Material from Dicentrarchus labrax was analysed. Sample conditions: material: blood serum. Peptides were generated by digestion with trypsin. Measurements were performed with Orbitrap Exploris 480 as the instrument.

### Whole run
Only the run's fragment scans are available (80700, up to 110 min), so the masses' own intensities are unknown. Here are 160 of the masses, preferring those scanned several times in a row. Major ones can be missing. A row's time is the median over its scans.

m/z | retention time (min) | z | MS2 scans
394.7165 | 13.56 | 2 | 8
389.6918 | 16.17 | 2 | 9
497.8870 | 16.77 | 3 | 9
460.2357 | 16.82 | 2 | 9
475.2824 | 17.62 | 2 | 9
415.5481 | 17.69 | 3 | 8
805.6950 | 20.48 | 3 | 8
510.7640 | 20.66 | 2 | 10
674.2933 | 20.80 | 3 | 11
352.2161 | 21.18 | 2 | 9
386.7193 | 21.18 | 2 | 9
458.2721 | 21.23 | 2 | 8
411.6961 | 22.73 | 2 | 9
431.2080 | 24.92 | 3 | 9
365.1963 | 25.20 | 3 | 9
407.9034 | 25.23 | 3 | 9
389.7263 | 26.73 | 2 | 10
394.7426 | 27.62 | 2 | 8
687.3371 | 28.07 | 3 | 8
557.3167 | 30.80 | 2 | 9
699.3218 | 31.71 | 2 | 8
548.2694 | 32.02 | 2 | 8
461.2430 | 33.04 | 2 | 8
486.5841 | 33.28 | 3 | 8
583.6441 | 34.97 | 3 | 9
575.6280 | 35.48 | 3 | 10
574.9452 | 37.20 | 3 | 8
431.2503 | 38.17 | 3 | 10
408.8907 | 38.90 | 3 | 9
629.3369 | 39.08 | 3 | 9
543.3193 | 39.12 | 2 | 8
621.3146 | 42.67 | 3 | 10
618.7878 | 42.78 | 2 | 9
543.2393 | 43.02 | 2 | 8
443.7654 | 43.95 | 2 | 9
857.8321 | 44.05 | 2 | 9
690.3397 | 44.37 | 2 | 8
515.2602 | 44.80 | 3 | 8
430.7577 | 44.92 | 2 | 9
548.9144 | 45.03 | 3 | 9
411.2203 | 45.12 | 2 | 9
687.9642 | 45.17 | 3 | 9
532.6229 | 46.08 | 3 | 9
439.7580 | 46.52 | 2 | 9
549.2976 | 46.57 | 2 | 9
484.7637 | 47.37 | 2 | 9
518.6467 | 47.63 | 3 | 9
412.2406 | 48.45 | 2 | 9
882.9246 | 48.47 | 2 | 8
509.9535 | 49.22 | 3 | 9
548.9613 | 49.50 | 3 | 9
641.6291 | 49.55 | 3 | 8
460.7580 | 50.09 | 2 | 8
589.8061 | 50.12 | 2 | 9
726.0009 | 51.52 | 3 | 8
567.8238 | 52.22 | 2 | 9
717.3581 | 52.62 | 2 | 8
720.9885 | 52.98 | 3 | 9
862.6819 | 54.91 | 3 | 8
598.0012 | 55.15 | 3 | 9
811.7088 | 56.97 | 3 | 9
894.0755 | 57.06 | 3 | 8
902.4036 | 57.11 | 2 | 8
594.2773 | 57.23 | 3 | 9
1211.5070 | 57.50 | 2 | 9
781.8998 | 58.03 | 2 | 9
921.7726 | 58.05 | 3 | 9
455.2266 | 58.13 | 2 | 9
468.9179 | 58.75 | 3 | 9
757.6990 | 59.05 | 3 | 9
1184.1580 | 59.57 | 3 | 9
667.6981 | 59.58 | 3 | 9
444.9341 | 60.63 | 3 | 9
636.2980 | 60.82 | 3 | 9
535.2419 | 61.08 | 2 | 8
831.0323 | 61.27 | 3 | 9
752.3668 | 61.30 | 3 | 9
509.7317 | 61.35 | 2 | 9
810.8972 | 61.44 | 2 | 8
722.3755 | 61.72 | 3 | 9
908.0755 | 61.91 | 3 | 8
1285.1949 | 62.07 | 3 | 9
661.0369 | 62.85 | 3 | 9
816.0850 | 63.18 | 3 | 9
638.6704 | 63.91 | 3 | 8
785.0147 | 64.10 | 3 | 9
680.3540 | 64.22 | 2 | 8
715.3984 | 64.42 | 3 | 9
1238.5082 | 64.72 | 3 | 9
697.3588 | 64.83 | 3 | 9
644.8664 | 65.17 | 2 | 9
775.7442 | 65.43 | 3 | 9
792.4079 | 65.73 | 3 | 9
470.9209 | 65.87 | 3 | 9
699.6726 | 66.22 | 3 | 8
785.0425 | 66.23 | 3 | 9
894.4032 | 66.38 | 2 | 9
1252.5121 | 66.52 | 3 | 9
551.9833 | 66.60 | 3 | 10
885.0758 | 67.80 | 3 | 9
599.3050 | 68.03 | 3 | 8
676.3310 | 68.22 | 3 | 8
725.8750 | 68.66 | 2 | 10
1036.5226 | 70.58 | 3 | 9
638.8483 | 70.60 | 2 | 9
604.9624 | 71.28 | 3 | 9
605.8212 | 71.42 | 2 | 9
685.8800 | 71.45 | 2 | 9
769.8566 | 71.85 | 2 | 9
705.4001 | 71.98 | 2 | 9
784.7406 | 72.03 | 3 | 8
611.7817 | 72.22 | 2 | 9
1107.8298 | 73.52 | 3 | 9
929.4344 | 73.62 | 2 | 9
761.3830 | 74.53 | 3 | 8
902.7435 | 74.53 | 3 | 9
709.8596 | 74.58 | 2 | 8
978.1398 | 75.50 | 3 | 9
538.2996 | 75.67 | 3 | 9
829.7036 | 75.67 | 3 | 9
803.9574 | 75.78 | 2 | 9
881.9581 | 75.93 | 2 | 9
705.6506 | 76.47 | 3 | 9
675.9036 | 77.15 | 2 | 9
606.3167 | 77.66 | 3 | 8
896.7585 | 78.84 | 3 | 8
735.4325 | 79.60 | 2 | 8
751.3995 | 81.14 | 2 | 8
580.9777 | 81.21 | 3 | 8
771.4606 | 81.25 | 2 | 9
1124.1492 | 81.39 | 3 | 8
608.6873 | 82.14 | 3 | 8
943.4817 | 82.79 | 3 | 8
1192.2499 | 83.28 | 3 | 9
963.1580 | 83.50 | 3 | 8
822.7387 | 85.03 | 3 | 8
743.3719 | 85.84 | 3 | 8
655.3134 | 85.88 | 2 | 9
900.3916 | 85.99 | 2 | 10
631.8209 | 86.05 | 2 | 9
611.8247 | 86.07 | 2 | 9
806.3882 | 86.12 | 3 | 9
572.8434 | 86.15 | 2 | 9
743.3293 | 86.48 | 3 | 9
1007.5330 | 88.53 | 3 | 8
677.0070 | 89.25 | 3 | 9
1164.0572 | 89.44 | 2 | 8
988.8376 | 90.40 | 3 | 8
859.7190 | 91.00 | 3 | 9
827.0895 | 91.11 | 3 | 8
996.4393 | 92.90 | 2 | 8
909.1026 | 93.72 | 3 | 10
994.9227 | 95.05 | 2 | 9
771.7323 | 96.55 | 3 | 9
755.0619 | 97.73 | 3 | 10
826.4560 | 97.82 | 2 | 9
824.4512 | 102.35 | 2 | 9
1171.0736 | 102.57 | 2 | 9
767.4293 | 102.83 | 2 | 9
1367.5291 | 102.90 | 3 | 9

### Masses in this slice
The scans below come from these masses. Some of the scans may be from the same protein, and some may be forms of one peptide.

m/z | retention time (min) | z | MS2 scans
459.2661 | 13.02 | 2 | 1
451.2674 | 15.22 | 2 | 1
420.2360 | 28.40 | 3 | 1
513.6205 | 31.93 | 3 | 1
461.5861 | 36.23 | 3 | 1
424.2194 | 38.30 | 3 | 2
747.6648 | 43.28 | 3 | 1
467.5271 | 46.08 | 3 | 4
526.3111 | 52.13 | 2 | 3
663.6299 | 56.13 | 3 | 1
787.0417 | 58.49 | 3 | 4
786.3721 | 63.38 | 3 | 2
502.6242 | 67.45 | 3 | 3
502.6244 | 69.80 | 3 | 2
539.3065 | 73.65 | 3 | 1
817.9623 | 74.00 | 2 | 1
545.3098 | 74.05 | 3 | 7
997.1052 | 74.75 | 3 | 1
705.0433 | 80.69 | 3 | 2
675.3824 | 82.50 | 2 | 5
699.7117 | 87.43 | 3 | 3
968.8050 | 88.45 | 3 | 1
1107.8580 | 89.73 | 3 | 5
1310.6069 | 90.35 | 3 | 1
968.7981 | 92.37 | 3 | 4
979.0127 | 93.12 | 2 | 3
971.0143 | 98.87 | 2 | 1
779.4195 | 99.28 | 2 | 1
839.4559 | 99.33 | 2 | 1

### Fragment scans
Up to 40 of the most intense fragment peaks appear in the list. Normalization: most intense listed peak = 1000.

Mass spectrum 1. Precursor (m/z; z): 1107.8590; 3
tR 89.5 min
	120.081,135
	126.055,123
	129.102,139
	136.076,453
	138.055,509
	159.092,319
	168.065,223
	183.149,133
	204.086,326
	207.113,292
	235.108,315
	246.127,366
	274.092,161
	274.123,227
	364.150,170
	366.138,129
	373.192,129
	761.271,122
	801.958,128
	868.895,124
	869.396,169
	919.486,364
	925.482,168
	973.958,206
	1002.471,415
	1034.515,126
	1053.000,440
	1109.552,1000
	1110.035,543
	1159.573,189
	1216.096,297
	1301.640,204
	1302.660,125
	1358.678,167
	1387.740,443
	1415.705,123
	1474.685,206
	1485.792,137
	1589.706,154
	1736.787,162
Annotated peaks: 919.486 [y8], 1034.515 [y9], 1474.685 [y12], 1589.706 [y13], 1736.787 [y14], 868.895 [y14(2+)], 973.958 [y16(2+)], 1002.471 [y17(2+)], 1053.000 [y18(2+)], 1109.552 [y19(2+)], 1216.096 [y21(2+)], 235.108 [b2], 364.150 [b3], 129.102 [y1-H2O], 761.271 [b7-NH3], 207.113 [a2], 120.081 [immonium F], 136.076 [immonium Y], 869.396 [y14(2+) M+1]
Candidate sequences:
  YAEENNGINVLTGPIFDYNYDGLRDTTEK [90%]
Protein: SMB domain-containing protein (A0A8C4NZ37)

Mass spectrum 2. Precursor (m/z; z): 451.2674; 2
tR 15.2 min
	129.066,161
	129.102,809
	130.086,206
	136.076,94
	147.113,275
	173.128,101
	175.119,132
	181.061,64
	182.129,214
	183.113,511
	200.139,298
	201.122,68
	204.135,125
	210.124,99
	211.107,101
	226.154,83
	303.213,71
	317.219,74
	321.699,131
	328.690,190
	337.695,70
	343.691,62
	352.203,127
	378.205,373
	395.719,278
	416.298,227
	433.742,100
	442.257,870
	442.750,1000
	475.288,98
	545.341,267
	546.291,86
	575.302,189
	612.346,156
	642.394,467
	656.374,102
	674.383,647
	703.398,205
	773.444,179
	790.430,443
Annotated peaks: 175.119 [y1], 416.298 [y3], 545.341 [y4], 642.394 [y5], 321.699 [y5(2+)]
Candidate sequences:
  KMPEKLR [99%]
Protein: SMB domain-containing protein (A0A8C4NZ37)

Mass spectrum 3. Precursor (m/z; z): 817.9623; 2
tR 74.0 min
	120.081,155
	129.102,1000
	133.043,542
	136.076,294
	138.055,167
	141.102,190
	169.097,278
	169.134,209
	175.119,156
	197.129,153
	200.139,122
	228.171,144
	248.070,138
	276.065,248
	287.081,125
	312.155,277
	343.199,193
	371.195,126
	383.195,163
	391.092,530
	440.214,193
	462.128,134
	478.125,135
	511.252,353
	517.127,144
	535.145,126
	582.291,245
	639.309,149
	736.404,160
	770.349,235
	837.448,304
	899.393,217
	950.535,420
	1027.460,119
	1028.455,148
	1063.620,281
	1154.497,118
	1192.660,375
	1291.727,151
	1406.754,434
Annotated peaks: 175.119 [y1], 736.404 [y6], 837.448 [y7], 950.535 [y8], 1063.620 [y9], 1192.660 [y10], 1291.727 [y11], 1406.754 [y12], 228.171 [b2], 343.199 [b3], 136.076 [immonium Y]
Candidate sequences:
  VKDVEILTGLDLYR with an M+1 precursor [99%]
Protein: SMB domain-containing protein (A0A8C4NZ37)

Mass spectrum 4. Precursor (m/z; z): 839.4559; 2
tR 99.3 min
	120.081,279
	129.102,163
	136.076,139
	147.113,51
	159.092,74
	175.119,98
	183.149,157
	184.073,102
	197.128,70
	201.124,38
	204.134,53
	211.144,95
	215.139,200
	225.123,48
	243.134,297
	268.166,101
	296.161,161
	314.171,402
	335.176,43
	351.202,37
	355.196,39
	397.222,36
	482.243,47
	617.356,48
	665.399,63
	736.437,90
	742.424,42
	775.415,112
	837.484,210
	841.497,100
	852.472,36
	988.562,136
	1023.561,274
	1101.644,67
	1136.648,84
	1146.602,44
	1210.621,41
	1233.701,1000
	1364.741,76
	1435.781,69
Annotated peaks: 175.119 [y1], 665.399 [y5], 736.437 [y6], 837.484 [y7], 1023.561 [y8], 1136.648 [y9], 1233.701 [y10], 617.356 [y10(2+)], 1364.741 [y11], 1435.781 [y12], 243.134 [b2], 314.171 [b3], 225.123 [b2-H2O], 296.161 [b3-H2O], 215.139 [a2], 183.149 [internal-PL-CO], 211.144 [internal-PL], 397.222 [internal-PLW], 136.076 [immonium Y], 159.092 [immonium W]
Candidate sequences:
  ELAMPLWTAYTLLR [99%]
Protein: SMB domain-containing protein (A0A8C4NZ37)

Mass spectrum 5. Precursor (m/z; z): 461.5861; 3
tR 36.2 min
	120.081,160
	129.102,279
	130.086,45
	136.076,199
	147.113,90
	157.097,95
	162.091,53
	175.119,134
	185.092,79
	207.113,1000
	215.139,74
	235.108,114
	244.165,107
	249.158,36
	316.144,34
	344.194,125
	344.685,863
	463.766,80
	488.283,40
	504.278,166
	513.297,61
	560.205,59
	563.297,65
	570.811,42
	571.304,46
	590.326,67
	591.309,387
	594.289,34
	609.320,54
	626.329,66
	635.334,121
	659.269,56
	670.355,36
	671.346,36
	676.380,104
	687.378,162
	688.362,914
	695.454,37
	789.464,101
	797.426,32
Annotated peaks: 147.113 [y1], 563.297 [y4], 676.380 [y5], 789.464 [y6], 463.766 [y7(2+)], 513.297 [y8(2+)], 570.811 [y9(2+)], 635.334 [y10(2+)], 594.289 [b5], 129.102 [y1-H2O], 130.086 [y1-NH3], 626.329 [y10-H2O(2+)], 215.139 [a2]
Candidate sequences:
  IEDVHLLMERK [90%]
Protein: SMB domain-containing protein (A0A8C4NZ37)

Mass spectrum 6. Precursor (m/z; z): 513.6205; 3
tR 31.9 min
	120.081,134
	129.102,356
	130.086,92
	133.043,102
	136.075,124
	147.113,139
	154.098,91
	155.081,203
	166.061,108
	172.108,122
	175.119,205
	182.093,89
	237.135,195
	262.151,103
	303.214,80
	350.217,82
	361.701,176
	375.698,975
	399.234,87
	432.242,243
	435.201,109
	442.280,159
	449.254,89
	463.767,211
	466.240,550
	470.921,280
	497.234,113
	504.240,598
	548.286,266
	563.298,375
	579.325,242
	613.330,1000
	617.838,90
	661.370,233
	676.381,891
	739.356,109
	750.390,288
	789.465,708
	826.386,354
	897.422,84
Compared with scan 5, this peptide measures about 156.10 Da heavier. Shared peaks include that scan's y1, y4, y5, y6 and y7(2+). Shifted by that mass: that scan's b5 to 750.390 (b6 here).
Annotated peaks: 147.113 [y1], 303.214 [y2], 563.298 [y4], 676.381 [y5], 789.465 [y6], 463.767 [y7(2+)], 399.234 [b3], 613.330 [b5], 750.390 [b6], 375.698 [b6(2+)], 432.242 [b7(2+)], 129.102 [y1-H2O], 130.086 [y1-NH3], 497.234 [b4-NH3], 237.135 [internal-VH], 350.217 [internal-VHL]
Candidate sequences:
  RIEDVHLLMERK [99%]
Protein: SMB domain-containing protein (A0A8C4NZ37)
Probably co-isolated: QASC(cam)LGFSR/2 at m/z 513.25, with 175.119 [y1], 262.151 [y2], 466.240 [y4], 579.325 [y5], 739.356 [y6], 826.386 [y7], 897.422 [y8]

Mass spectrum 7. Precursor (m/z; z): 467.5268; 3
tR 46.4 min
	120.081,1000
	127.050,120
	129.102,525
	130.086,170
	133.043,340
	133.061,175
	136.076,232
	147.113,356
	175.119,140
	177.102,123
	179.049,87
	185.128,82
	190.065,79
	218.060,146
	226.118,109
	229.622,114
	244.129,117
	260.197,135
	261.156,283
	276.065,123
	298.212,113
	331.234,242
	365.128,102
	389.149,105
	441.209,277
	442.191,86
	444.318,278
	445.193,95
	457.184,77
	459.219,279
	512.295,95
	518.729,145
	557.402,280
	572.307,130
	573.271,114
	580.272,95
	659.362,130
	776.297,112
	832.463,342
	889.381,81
Annotated peaks: 147.113 [y1], 261.156 [y2], 580.272 [y5], 889.381 [y8], 445.193 [y8(2+)], 518.729 [y9(2+)], 218.060 [b2], 365.128 [b3], 129.102 [y1-H2O], 130.086 [y1-NH3], 244.129 [y2-NH3], 133.043 [a1], 190.065 [a2], 457.184 [internal-FGDH], 120.081 [immonium F]
Candidate sequences:
  C(cam)GFFGDHGFDNK [99%]
Protein: SMB domain-containing protein (A0A8C4NZ37)

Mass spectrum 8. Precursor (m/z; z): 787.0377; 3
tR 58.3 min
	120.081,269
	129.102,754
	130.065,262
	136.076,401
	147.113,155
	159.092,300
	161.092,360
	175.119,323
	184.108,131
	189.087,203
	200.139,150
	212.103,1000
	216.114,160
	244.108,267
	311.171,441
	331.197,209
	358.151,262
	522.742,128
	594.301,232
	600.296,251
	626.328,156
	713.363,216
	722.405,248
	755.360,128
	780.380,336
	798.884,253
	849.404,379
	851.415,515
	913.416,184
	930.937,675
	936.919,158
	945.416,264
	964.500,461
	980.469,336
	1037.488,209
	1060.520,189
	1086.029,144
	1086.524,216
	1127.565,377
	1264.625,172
Annotated peaks: 175.119 [y1], 594.301 [y4], 780.380 [y5], 851.415 [y6], 964.500 [y7], 1127.565 [y8], 1264.625 [y9], 189.087 [b2], 161.092 [a2], 120.081 [immonium F], 136.076 [immonium Y], 159.092 [immonium W]
Candidate sequences:
  TSQN(deam)VFTSGGNHYLAWYQQR with an M+1 precursor [50%]
  TSQNVFTSGGN(deam)HYLAWYQQR with an M+1 precursor [20%]
  TSQ(deam)NVFTSGGNHYLAWYQQR with an M+1 precursor [10%]
  TSQNVFTSGGNHYLAWYQQR with an M+2 precursor [5%]
Either deamidation, or the instrument picked a heavier isotope.
Protein: Ig-like domain-containing protein (A0A8C4DMD7)

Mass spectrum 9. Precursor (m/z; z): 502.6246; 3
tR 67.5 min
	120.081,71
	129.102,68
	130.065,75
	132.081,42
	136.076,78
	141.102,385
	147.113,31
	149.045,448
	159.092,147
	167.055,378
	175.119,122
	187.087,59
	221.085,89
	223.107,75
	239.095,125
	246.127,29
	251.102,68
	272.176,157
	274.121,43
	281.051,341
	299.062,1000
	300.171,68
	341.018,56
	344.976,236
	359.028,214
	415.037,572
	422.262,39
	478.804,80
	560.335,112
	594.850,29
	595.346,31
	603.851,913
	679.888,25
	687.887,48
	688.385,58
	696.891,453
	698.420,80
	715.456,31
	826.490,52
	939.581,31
Annotated peaks: 175.119 [y1], 715.456 [y6], 422.262 [y7(2+)], 478.804 [y8(2+)], 560.335 [y9(2+)], 603.851 [y10(2+)], 696.891 [y11(2+)], 300.171 [b2], 826.490 [y7-NH3], 939.581 [y8-NH3], 594.850 [y10-H2O(2+)], 687.887 [y11-H2O(2+)], 272.176 [a2], 136.076 [immonium Y], 159.092 [immonium W], 595.346 [y10-H2O(2+) M+1], 688.385 [y11-H2O(2+) M+1]
Candidate sequences:
  IWSYLQGTLLRR [99%]
Protein: SMB domain-containing protein (A0A8C4NZ37)

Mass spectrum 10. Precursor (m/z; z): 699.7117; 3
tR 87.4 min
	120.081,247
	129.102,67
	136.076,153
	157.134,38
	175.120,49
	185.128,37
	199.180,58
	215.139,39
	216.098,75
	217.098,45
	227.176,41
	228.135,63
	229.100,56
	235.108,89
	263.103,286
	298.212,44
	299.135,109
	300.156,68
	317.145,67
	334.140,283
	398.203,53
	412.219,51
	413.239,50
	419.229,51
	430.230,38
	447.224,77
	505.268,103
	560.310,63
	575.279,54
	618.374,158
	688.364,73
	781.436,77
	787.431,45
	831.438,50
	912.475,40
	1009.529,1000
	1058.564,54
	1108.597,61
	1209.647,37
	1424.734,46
Annotated peaks: 175.120 [y1], 618.374 [y5], 781.436 [y6], 912.475 [y7], 1009.529 [y8], 505.268 [y8(2+)], 1108.597 [y9], 1209.647 [y10], 1424.734 [y12], 263.103 [b2], 334.140 [b3], 447.224 [b4], 560.310 [b5], 235.108 [a2], 419.229 [a4], 157.134 [internal-AL-CO], 185.128 [internal-AL], 199.180 [internal-LL-CO], 215.139 [internal-IT], 216.098 [internal-TN], 227.176 [internal-LL], 229.100 [internal-PM], 298.212 [internal-ALL], 299.135 [internal-TNT-H2O], 300.156 [internal-DAL], 317.145 [internal-TNT], 412.219 [internal-NTVP], 413.239 [internal-DALL], 430.230 [internal-ITNT], 120.081 [immonium F], 136.076 [immonium Y]
Candidate sequences:
  FDALLITNTVPMYPAFKR [99%]
Protein: SMB domain-containing protein (A0A8C4NZ37)

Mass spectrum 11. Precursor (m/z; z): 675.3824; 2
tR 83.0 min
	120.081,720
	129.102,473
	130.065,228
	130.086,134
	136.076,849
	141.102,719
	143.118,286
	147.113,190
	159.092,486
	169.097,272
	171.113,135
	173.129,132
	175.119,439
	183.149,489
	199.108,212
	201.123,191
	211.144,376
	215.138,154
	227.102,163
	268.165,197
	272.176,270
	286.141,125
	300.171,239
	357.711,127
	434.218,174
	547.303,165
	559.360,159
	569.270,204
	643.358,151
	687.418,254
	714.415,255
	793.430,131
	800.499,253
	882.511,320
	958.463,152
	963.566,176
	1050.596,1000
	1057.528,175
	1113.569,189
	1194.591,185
Against scan 9, the neutral mass is about 156.10 Da lighter. Recurring here: that scan's b2 and y1. Moved by the same mass: that scan's y6 to 559.360 (y5 here).
Annotated peaks: 175.119 [y1], 559.360 [y5], 687.418 [y6], 800.499 [y7], 963.566 [y8], 1050.596 [y9], 300.171 [b2], 272.176 [a2], 136.076 [immonium Y], 159.092 [immonium W]
Candidate sequences:
  IWSYLQGTLLR [99%]
Protein: SMB domain-containing protein (A0A8C4NZ37)

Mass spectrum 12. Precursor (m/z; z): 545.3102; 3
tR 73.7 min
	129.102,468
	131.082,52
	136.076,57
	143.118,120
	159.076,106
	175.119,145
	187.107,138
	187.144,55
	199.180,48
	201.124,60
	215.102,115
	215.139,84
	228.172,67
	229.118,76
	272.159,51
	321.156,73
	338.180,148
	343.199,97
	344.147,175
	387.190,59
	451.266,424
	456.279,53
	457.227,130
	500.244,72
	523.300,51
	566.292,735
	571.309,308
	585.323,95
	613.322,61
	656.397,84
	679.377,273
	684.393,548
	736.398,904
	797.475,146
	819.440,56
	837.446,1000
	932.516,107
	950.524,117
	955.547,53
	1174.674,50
Annotated peaks: 175.119 [y1], 338.180 [y2], 451.266 [y3], 566.292 [y4], 679.377 [y5], 736.398 [y6], 837.446 [y7], 950.524 [y8], 228.172 [b2], 343.199 [b3], 571.309 [b5], 684.393 [b6], 797.475 [b7], 955.547 [b9], 321.156 [y2-NH3], 819.440 [y7-H2O], 932.516 [y8-H2O], 523.300 [y9-H2O(2+)], 656.397 [a6], 131.082 [internal-TG-CO], 159.076 [internal-TG], 187.107 [internal-DV-CO], 187.144 [internal-LT-CO], 201.124 [internal-VE-CO], 215.102 [internal-DV], 215.139 [internal-LT], 229.118 [internal-VE], 272.159 [internal-LTG], 344.147 [internal-DVE], 387.190 [internal-TGLD], 457.227 [internal-DVEI], 136.076 [immonium Y]
Candidate sequences:
  VKDVEILTGLDLYR [98%]
Protein: SMB domain-containing protein (A0A8C4NZ37)

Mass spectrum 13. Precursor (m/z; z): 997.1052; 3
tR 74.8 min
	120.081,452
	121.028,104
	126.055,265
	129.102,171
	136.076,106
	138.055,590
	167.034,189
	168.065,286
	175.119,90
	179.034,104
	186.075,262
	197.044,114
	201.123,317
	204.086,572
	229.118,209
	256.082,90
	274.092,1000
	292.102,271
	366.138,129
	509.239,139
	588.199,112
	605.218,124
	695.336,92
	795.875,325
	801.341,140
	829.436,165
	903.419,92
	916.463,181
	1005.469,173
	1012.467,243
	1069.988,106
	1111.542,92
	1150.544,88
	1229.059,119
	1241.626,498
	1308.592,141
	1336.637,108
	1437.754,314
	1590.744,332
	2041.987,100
Annotated peaks: no assignments
Candidate sequences: no reliable match

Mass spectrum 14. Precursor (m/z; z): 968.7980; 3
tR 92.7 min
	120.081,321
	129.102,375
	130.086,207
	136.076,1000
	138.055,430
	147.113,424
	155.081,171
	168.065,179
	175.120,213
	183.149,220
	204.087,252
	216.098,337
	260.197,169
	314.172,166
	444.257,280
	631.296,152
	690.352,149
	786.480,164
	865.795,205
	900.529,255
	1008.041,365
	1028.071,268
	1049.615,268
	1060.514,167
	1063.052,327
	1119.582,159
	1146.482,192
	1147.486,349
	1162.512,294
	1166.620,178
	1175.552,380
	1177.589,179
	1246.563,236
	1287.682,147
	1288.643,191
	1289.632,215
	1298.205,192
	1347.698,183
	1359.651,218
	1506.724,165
Annotated peaks: no assignments
Candidate sequences: unknown

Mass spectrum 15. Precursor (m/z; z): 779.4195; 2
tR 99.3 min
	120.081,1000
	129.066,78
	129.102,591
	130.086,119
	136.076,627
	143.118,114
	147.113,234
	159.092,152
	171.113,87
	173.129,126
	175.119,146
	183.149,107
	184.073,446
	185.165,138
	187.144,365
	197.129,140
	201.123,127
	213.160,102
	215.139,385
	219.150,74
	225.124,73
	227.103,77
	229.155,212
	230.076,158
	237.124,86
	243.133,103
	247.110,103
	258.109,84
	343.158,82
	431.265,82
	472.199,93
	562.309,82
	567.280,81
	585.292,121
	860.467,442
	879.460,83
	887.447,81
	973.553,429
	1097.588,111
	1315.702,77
Annotated peaks: 147.113 [y1], 431.265 [y4], 562.309 [y5], 860.467 [y8], 973.553 [y9], 1315.702 [y12], 243.133 [b2], 472.199 [b4], 585.292 [b5], 129.102 [y1-H2O], 130.086 [y1-NH3], 225.124 [b2-H2O], 567.280 [b5-H2O], 215.139 [a2]
Candidate sequences:
  EIDNIIGQLMNGLK [99%]
Protein: SMB domain-containing protein (A0A8C4NZ37)

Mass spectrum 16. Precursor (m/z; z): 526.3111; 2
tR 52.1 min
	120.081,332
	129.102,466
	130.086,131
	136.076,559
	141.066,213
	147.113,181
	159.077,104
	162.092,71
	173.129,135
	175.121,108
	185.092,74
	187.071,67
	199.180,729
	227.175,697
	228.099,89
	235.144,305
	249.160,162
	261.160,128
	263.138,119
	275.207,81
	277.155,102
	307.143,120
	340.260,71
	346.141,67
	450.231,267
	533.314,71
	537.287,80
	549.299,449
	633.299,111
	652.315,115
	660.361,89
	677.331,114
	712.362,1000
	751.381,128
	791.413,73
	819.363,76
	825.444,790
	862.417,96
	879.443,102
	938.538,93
Annotated peaks: 175.121 [y1], 450.231 [y4], 549.299 [y5], 712.362 [y6], 825.444 [y7], 938.538 [y8], 227.175 [b2], 340.260 [b3], 199.180 [a2], 235.144 [internal-YV-CO], 249.160 [internal-IY-CO], 263.138 [internal-YV], 277.155 [internal-IY], 136.076 [immonium Y]
Candidate sequences:
  LLIYVTSSR [99%]
Protein: Ig-like domain-containing protein (A0A8C4DMD7)

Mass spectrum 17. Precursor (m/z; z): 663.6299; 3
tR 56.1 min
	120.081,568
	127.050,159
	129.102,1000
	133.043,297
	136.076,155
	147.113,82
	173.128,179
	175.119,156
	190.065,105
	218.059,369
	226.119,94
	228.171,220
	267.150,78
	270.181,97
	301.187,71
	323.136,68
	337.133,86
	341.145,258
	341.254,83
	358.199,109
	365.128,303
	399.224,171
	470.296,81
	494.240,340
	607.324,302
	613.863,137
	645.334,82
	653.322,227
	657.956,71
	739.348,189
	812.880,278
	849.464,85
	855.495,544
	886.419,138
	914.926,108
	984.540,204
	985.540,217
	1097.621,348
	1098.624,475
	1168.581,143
Compared with scan 7, the neutral mass is about 588.31 Da heavier. Shared peaks include that scan's b2 and b3. Shifted by that mass, divided by the ion's charge: that scan's y2 to 849.464 (y7 here), y5 to 1168.581 (y10 here), y8(2+) to 739.348 (y13(2+) here), y9(2+) to 812.880 (y14(2+) here).
Annotated peaks: 175.119 [y1], 494.240 [y4], 607.324 [y5], 849.464 [y7], 1168.581 [y10], 653.322 [y11(2+)], 739.348 [y13(2+)], 812.880 [y14(2+)], 886.419 [y15(2+)], 914.926 [y16(2+)], 218.059 [b2], 365.128 [b3], 133.043 [a1], 190.065 [a2], 337.133 [a3], 657.956 [parent-NH3(3+)], 120.081 [immonium F]
Candidate sequences:
  C(cam)GFFGDHGFDNKITSMR [99%]
Protein: SMB domain-containing protein (A0A8C4NZ37)

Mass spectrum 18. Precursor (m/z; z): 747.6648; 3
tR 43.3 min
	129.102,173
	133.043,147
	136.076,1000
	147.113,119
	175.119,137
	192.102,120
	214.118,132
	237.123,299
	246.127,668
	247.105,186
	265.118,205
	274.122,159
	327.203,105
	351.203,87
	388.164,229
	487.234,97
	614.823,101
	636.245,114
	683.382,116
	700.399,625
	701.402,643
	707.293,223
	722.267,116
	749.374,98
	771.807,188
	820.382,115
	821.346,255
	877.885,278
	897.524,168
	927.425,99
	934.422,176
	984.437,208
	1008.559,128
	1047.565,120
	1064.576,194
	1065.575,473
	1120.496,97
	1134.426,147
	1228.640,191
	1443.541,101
Annotated peaks: 175.119 [y1], 1134.426 [y9], 636.245 [y10(2+)], 1443.541 [y12], 722.267 [y12(2+)], 771.807 [y13(2+)], 821.346 [y14(2+)], 877.885 [y15(2+)], 927.425 [y16(2+)], 984.437 [y17(2+)], 274.122 [b2], 388.164 [b3], 487.234 [b4], 133.043 [a1], 246.127 [a2], 327.203 [internal-INV]
Candidate sequences:
  C(cam)INVIVVGDHGMEETHC(cam)DR [99%]
Protein: SMB domain-containing protein (A0A8C4NZ37)
Probably co-isolated: EDQWNIDTDSNR/2 at m/z 746.82, with 707.293 [y6], 820.382 [y7], 934.422 [y8], 1120.496 [y9]

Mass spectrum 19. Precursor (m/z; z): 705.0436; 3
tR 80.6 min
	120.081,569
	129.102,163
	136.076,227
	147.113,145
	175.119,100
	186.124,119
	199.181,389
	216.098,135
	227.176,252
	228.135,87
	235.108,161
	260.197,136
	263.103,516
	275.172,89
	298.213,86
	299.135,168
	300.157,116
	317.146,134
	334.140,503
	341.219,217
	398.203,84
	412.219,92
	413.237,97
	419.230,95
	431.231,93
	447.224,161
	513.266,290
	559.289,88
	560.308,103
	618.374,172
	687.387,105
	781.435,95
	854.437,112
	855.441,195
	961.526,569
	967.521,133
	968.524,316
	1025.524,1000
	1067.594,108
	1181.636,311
Against scan 10, this peptide measures about 16.00 Da heavier. The peaks in common include that scan's b2, b3, b4, b5, y1, y5 and y6. Shifted by that mass, divided by the ion's charge: that scan's y8 to 1025.524, y8(2+) to 513.266.
Annotated peaks: 175.119 [y1], 618.374 [y5], 781.435 [y6], 1025.524 [y8], 513.266 [y8(2+)], 263.103 [b2], 334.140 [b3], 447.224 [b4], 560.308 [b5], 961.526 [y8-CH4SO], 235.108 [a2], 419.230 [a4], 199.181 [internal-LL-CO], 216.098 [internal-TN], 227.176 [internal-LL], 298.213 [internal-ALL], 299.135 [internal-TNT-H2O], 300.157 [internal-DAL], 317.146 [internal-TNT], 412.219 [internal-NTVP], 413.237 [internal-DALL], 120.081 [immonium F], 136.076 [immonium Y]
Candidate sequences:
  FDALLITNTVPM(ox)YPAFKR [90%]
Protein: SMB domain-containing protein (A0A8C4NZ37)

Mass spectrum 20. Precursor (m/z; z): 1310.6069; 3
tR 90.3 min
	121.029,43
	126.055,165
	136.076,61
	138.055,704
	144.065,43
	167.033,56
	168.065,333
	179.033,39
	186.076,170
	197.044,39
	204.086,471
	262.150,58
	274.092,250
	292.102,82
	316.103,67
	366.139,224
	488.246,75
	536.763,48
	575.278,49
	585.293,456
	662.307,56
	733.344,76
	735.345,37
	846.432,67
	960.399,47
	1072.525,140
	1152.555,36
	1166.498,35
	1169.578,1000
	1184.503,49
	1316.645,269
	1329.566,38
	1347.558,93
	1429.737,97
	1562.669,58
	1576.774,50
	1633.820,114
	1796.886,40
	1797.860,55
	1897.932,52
Annotated peaks: 262.150 [y2], 488.246 [y4], 575.278 [y5], 662.307 [y6], 733.344 [y7], 846.432 [y8], 1072.525 [y10], 536.763 [y10(2+)], 1169.578 [y11], 585.293 [y11(2+)], 1316.645 [y12], 1429.737 [y13], 1633.820 [y15], 1796.886 [y16], 1897.932 [y17], 735.345 [b7], 1184.503 [b11], 1347.558 [b12], 1152.555 [y11-NH3], 1166.498 [b11-H2O], 136.076 [immonium Y]
Candidate sequences:
  VPADHSQSC(cam)TTYSQNNQLTYGFLFPPELASSPESR with an M+1 precursor [55%]
  VPADHSQSC(cam)TTYSQN(deam)NQLTYGFLFPPELASSPESR [15%]
  VPADHSQSC(cam)TTYSQNN(deam)QLTYGFLFPPELASSPESR [10%]
  VPADHSQSC(cam)TTYSQNNQ(deam)LTYGFLFPPELASSPESR [5%]
Protein: SMB domain-containing protein (A0A8C4NZ37)

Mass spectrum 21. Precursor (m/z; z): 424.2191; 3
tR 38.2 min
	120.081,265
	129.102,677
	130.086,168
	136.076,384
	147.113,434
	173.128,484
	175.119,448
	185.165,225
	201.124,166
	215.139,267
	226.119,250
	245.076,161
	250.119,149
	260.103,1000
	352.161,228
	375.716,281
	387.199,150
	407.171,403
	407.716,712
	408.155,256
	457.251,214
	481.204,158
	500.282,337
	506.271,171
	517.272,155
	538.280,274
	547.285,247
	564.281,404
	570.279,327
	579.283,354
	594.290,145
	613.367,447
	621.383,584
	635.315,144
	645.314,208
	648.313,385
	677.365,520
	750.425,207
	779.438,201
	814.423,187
Relative to scan 5, this peptide measures about 112.10 Da lighter. Shared peaks include scan 5's b5. Moved by the same mass, divided by the ion's charge: scan 5's y5 to 564.281 (y4 here), y6 to 677.365 (y5 here), y7(2+) to 407.716 (y6(2+) here), y8(2+) to 457.251 (y7(2+) here), y10(2+) to 579.283 (y9(2+) here).
Annotated peaks: 175.119 [y1], 564.281 [y4], 677.365 [y5], 814.423 [y6], 407.716 [y6(2+)], 457.251 [y7(2+)], 579.283 [y9(2+)], 594.290 [b5], 387.199 [y3-CH4SO], 500.282 [y4-CH4SO], 613.367 [y5-CH4SO], 750.425 [y6-CH4SO], 375.716 [y6-CH4SO(2+)], 547.285 [y9-CH4SO(2+)], 570.279 [y9-H2O(2+)], 215.139 [a2], 352.161 [internal-DVH], 481.204 [internal-EDVH]
Candidate sequences:
  IEDVHLLM(ox)ER [99%]
Protein: SMB domain-containing protein (A0A8C4NZ37)

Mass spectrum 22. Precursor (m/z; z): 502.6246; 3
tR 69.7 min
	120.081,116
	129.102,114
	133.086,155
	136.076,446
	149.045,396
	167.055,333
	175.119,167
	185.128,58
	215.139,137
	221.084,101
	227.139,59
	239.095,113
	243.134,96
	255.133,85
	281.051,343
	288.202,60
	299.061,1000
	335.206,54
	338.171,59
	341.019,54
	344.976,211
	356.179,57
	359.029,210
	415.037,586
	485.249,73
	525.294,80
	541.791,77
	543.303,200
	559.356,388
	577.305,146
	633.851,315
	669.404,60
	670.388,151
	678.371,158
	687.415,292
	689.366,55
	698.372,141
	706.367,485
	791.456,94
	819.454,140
Against scan 11, this peptide measures about 156.10 Da heavier. Shared peaks include that scan's y1, y5 and y6.
Annotated peaks: 175.119 [y1], 288.202 [y2], 559.356 [y5], 687.415 [y6], 543.303 [b4], 706.367 [b5], 819.454 [b6], 669.404 [y6-H2O], 670.388 [y6-NH3], 335.206 [y6-H2O(2+)], 525.294 [b4-H2O], 678.371 [a5], 791.456 [a6], 136.076 [immonium Y]
Candidate sequences:
  RIWSYLQGTLLR [99%]
Protein: SMB domain-containing protein (A0A8C4NZ37)

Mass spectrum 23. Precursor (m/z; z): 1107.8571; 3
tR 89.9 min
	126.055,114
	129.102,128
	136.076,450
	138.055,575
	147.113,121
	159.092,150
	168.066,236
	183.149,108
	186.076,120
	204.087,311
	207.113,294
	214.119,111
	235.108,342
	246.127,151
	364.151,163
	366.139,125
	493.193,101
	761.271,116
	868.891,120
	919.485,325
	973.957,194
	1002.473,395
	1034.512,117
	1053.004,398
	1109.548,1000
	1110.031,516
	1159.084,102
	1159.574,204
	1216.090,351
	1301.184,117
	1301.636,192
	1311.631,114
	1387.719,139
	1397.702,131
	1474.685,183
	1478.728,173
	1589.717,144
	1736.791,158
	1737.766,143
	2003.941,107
Same precursor as scan 1 and at about the same time. Recurring here: that scan's y13, y14, y14(2+), y16(2+), y17(2+), y18(2+), y19(2+) and y21(2+).
Annotated peaks: 147.113 [y1], 919.485 [y8], 1034.512 [y9], 1311.631 [y11], 1474.685 [y12], 1589.717 [y13], 1736.791 [y14], 868.891 [y14(2+)], 973.957 [y16(2+)], 2003.941 [y17], 1002.473 [y17(2+)], 1053.004 [y18(2+)], 1109.548 [y19(2+)], 1159.084 [y20(2+)], 1216.090 [y21(2+)], 235.108 [b2], 364.151 [b3], 493.193 [b4], 129.102 [y1-H2O], 761.271 [b7-NH3], 207.113 [a2], 214.119 [internal-NV], 136.076 [immonium Y]
Candidate sequences:
  YAEENNGINVLTGPIFDYNYDGLRDTTEK [99%]
Protein: SMB domain-containing protein (A0A8C4NZ37)

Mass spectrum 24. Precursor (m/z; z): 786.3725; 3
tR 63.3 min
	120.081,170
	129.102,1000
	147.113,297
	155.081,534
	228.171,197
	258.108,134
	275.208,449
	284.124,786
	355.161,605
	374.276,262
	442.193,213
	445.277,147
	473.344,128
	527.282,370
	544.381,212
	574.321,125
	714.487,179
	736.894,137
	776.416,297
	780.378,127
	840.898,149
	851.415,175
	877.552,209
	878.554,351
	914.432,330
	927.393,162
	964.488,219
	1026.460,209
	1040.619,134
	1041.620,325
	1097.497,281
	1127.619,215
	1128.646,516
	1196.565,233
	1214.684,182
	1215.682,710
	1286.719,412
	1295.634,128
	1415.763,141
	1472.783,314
Annotated peaks: 780.378 [y5], 851.415 [y6], 840.898 [y14(2+)], 914.432 [y15(2+)], 120.081 [immonium F]
Candidate sequences:
  TSQNVFTSGGNHYLAWYQQR [90%]
Protein: Ig-like domain-containing protein (A0A8C4DMD7)

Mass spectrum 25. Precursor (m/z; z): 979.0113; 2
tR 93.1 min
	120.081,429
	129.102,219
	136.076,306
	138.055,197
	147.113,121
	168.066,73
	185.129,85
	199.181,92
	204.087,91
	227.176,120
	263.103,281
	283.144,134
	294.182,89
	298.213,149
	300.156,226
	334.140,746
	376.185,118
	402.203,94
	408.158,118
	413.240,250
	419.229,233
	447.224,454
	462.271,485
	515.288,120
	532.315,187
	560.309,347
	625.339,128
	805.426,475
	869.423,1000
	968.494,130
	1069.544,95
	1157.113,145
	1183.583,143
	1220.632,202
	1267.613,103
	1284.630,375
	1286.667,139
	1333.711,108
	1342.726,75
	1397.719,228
Relative to scan 19, the neutral mass is about 156.10 Da lighter. Shared peaks include that scan's b2, b3, b4 and b5. Shifted by that mass: that scan's y5 to 462.271 (y4 here), y6 to 625.339 (y5 here), y8 to 869.423 (y7 here).
Annotated peaks: 147.113 [y1], 294.182 [y2], 462.271 [y4], 625.339 [y5], 869.423 [y7], 968.494 [y8], 1069.544 [y9], 1183.583 [y10], 1284.630 [y11], 1397.719 [y12], 263.103 [b2], 334.140 [b3], 447.224 [b4], 560.309 [b5], 129.102 [y1-H2O], 805.426 [y7-CH4SO], 1220.632 [y11-CH4SO], 1267.613 [y11-NH3], 1333.711 [y12-CH4SO], 419.229 [a4], 532.315 [a5], 185.129 [internal-AL], 199.181 [internal-LL-CO], 227.176 [internal-LL], 298.213 [internal-ALL], 300.156 [internal-DAL], 408.158 [internal-PM(ox)Y], 413.240 [internal-DALL], 120.081 [immonium F], 136.076 [immonium Y]
Candidate sequences:
  FDALLITNTVPM(ox)YPAFK [99%]
Protein: SMB domain-containing protein (A0A8C4NZ37)

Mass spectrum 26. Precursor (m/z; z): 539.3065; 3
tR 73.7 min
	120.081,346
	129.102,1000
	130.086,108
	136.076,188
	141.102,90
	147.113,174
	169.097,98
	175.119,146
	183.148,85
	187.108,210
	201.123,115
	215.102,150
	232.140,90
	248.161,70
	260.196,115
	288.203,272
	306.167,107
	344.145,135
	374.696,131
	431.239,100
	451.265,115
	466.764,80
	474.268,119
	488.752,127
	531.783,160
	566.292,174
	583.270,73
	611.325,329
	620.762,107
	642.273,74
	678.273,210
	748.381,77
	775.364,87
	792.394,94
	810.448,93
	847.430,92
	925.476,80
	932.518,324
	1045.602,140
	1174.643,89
Annotated peaks: 175.119 [y1], 451.265 [y3], 566.292 [y4], 932.518 [y8], 466.764 [y8(2+)], 1045.602 [y9], 1174.643 [y10], 136.076 [immonium Y]
Candidate sequences:
  VKDVEILT(-h2o)GLDLYR [35%]
Protein: SMB domain-containing protein (A0A8C4NZ37), if the peptide is right

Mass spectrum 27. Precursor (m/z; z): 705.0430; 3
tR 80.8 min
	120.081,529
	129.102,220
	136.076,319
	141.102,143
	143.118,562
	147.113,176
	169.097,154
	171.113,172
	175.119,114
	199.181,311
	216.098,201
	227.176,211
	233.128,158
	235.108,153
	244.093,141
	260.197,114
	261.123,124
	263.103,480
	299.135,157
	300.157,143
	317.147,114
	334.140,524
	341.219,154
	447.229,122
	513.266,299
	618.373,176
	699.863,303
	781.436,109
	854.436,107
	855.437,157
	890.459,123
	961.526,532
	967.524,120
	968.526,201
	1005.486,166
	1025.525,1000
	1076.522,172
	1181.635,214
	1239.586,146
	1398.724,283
The same precursor as scan 19 and at about the same time. Shared peaks include scan 19's b2, b3, b4, y1, y5, y6, y8 and y8(2+).
Annotated peaks: 175.119 [y1], 618.373 [y5], 781.436 [y6], 1025.525 [y8], 513.266 [y8(2+)], 263.103 [b2], 334.140 [b3], 447.229 [b4], 961.526 [y8-CH4SO], 235.108 [a2], 299.135 [internal-TNT-H2O], 300.157 [internal-DAL], 317.147 [internal-TNT], 120.081 [immonium F], 136.076 [immonium Y]
Candidate sequences:
  FDALLITNTVPM(ox)YPAFKR [90%]
Protein: SMB domain-containing protein (A0A8C4NZ37)

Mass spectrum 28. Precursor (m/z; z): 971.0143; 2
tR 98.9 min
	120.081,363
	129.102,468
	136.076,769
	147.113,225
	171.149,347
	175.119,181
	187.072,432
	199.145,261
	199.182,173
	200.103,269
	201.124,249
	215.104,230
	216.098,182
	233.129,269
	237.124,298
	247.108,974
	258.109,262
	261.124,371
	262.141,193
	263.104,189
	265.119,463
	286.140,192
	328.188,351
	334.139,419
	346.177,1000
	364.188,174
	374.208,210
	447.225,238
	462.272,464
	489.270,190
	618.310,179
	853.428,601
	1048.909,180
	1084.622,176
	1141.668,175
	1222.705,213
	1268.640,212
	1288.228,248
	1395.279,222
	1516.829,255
Relative to scan 25, this peptide measures about 15.99 Da lighter. Shared peaks include scan 25's b2, b3, b4, y1 and y4. Moved by the same mass: scan 25's y7 to 853.428, y11 to 1268.640.
Annotated peaks: 147.113 [y1], 462.272 [y4], 853.428 [y7], 1268.640 [y11], 263.104 [b2], 334.139 [b3], 447.225 [b4], 129.102 [y1-H2O], 120.081 [immonium F], 136.076 [immonium Y]
Candidate sequences:
  FDALLITNTVPMYPAFK [90%]
Protein: SMB domain-containing protein (A0A8C4NZ37)

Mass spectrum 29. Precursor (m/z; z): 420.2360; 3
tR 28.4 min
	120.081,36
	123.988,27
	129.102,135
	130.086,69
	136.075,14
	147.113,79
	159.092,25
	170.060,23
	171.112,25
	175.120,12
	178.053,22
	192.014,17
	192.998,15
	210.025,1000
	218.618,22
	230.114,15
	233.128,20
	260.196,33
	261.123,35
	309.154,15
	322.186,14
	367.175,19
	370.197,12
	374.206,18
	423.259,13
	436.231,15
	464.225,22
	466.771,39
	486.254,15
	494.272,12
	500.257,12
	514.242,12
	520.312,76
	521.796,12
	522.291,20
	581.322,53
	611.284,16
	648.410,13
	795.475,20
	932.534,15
Annotated peaks: 147.113 [y1], 260.196 [y2], 423.259 [y3], 520.312 [y4], 648.410 [y5], 795.475 [y6], 932.534 [y7], 466.771 [y7(2+)], 581.322 [y9(2+)], 464.225 [b4], 370.197 [b6(2+)], 500.257 [b8(2+)], 129.102 [y1-H2O], 130.086 [y1-NH3], 522.291 [y8-NH3(2+)], 309.154 [b3-H2O], 171.112 [a2], 436.231 [a4], 374.206 [internal-PYL], 514.242 [internal-TQHF], 120.081 [immonium F], 136.075 [immonium Y]
Candidate sequences:
  PTQHFKPYLK [99%]
Protein: SMB domain-containing protein (A0A8C4NZ37)

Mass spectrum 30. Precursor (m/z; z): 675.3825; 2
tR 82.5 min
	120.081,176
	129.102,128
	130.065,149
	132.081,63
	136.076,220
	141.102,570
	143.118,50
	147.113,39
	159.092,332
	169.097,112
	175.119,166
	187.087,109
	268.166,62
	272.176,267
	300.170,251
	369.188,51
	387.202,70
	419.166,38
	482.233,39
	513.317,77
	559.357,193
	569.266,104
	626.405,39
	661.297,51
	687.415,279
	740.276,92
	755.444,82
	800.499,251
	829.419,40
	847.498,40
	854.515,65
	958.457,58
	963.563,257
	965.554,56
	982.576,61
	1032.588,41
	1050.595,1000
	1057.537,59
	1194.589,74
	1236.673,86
Same precursor as scan 11 and at about the same time. Recurring here: scan 11's b2, y1, y5, y6, y7, y8 and y9.
Annotated peaks: 175.119 [y1], 559.357 [y5], 687.415 [y6], 800.499 [y7], 963.563 [y8], 1050.595 [y9], 1236.673 [y10], 300.170 [b2], 387.202 [b3], 1032.588 [y9-H2O], 369.188 [b3-H2O], 272.176 [a2], 136.076 [immonium Y], 159.092 [immonium W]
Candidate sequences:
  IWSYLQGTLLR [99%]
Protein: SMB domain-containing protein (A0A8C4NZ37)
Probably co-isolated: HNDMNQWLQVELPQIR/3 at m/z 674.34, with 513.317 [y4], 740.276 [b6], 755.444 [y6], 854.515 [y7]

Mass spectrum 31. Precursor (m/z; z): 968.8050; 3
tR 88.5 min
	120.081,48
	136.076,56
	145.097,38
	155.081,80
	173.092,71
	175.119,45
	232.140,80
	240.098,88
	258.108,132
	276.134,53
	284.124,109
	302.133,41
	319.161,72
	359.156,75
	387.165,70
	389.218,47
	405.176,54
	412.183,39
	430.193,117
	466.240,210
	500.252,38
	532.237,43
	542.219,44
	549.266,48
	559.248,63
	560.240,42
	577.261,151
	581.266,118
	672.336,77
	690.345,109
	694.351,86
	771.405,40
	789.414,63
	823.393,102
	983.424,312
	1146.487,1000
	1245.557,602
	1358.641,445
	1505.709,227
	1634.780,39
Annotated peaks: 175.119 [y1], 581.266 [b10(2+)], 430.193 [b7-H2O(2+)], 120.081 [immonium F], 136.076 [immonium Y]
Candidate sequences:
  RYAEENNGINVLTGPIFDYNYDGLR with an M+1 precursor [30%]
Protein: SMB domain-containing protein (A0A8C4NZ37), if the peptide is right

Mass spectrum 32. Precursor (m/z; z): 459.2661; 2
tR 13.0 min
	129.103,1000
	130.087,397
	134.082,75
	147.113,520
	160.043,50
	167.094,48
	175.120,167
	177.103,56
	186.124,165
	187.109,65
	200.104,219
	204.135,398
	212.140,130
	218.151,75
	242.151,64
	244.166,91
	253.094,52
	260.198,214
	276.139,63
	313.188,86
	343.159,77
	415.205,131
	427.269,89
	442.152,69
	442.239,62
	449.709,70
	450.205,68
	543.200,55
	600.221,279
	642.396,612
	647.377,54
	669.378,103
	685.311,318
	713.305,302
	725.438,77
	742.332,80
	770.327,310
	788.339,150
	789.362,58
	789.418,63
Annotated peaks: 175.120 [y1], 642.396 [y5], 789.418 [y6], 276.139 [b2], 313.188 [y5-NH3(2+)], 212.140 [b2-CH4SO], 427.269 [parent-CH4SO(2+)]
Candidate sequences:
  KM(ox)PEKLR [90%]
Protein: SMB domain-containing protein (A0A8C4NZ37)

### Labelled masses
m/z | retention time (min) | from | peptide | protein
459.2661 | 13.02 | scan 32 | KM(ox)PEKLR | SMB domain-containing protein (A0A8C4NZ37)
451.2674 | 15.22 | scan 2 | KMPEKLR | SMB domain-containing protein (A0A8C4NZ37)
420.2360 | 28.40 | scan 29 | PTQHFKPYLK | SMB domain-containing protein (A0A8C4NZ37)
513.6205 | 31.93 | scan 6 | RIEDVHLLMERK | SMB domain-containing protein (A0A8C4NZ37)
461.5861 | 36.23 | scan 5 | IEDVHLLMERK | SMB domain-containing protein (A0A8C4NZ37)
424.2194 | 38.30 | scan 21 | IEDVHLLM(ox)ER | SMB domain-containing protein (A0A8C4NZ37)
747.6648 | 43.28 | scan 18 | C(cam)INVIVVGDHGMEETHC(cam)DR | SMB domain-containing protein (A0A8C4NZ37)
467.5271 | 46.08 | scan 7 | C(cam)GFFGDHGFDNK | SMB domain-containing protein (A0A8C4NZ37)
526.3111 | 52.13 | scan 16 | LLIYVTSSR | Ig-like domain-containing protein (A0A8C4DMD7)
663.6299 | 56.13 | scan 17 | C(cam)GFFGDHGFDNKITSMR | SMB domain-containing protein (A0A8C4NZ37)
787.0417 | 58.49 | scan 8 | TSQN(deam)VFTSGGNHYLAWYQQR with an M+1 precursor (uncertain) | Ig-like domain-containing protein (A0A8C4DMD7)
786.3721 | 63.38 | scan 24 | TSQNVFTSGGNHYLAWYQQR | Ig-like domain-containing protein (A0A8C4DMD7)
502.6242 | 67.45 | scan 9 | IWSYLQGTLLRR | SMB domain-containing protein (A0A8C4NZ37)
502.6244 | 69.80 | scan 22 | RIWSYLQGTLLR | SMB domain-containing protein (A0A8C4NZ37)
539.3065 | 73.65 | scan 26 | VKDVEILT(-h2o)GLDLYR (only a guess) | SMB domain-containing protein (A0A8C4NZ37), if the peptide is right
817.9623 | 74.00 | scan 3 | VKDVEILTGLDLYR with an M+1 precursor | SMB domain-containing protein (A0A8C4NZ37)
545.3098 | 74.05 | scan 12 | VKDVEILTGLDLYR | SMB domain-containing protein (A0A8C4NZ37)
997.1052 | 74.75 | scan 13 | no label | -
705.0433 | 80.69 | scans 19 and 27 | FDALLITNTVPM(ox)YPAFKR | SMB domain-containing protein (A0A8C4NZ37)
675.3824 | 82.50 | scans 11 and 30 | IWSYLQGTLLR | SMB domain-containing protein (A0A8C4NZ37)
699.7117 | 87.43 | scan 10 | FDALLITNTVPMYPAFKR | SMB domain-containing protein (A0A8C4NZ37)
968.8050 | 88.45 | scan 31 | RYAEENNGINVLTGPIFDYNYDGLR with an M+1 precursor (only a guess) | SMB domain-containing protein (A0A8C4NZ37), if the peptide is right
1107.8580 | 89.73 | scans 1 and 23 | YAEENNGINVLTGPIFDYNYDGLRDTTEK | SMB domain-containing protein (A0A8C4NZ37)
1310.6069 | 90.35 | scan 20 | VPADHSQSC(cam)TTYSQNNQLTYGFLFPPELASSPESR with an M+1 precursor (modification uncertain) | SMB domain-containing protein (A0A8C4NZ37)
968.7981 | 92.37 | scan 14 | no label | -
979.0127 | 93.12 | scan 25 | FDALLITNTVPM(ox)YPAFK | SMB domain-containing protein (A0A8C4NZ37)
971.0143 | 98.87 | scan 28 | FDALLITNTVPMYPAFK | SMB domain-containing protein (A0A8C4NZ37)
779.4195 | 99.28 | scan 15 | EIDNIIGQLMNGLK | SMB domain-containing protein (A0A8C4NZ37)
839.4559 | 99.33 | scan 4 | ELAMPLWTAYTLLR | SMB domain-containing protein (A0A8C4NZ37)

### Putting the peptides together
- Scans 1, 2, 3, 4, 5, 6, 7, 9, 10, 11, 12, 15, 17, 18, 19, 20, 21, 22, 23, 25, 27, 28, 29, 30 and 32: 18 peptides of SMB domain-containing protein (A0A8C4NZ37). These scans cover residues 410-423, 430-448, 496-505, 519-530, 536-542, 545-561, 701-714, 737-830 and 904-917 of its 940 residues. Scans 26 and 31 may belong here too.
- Scans 8, 16 and 24: 2 peptides of Ig-like domain-containing protein (A0A8C4DMD7). These scans cover residues 39-58 and 65-73 of its 117 residues.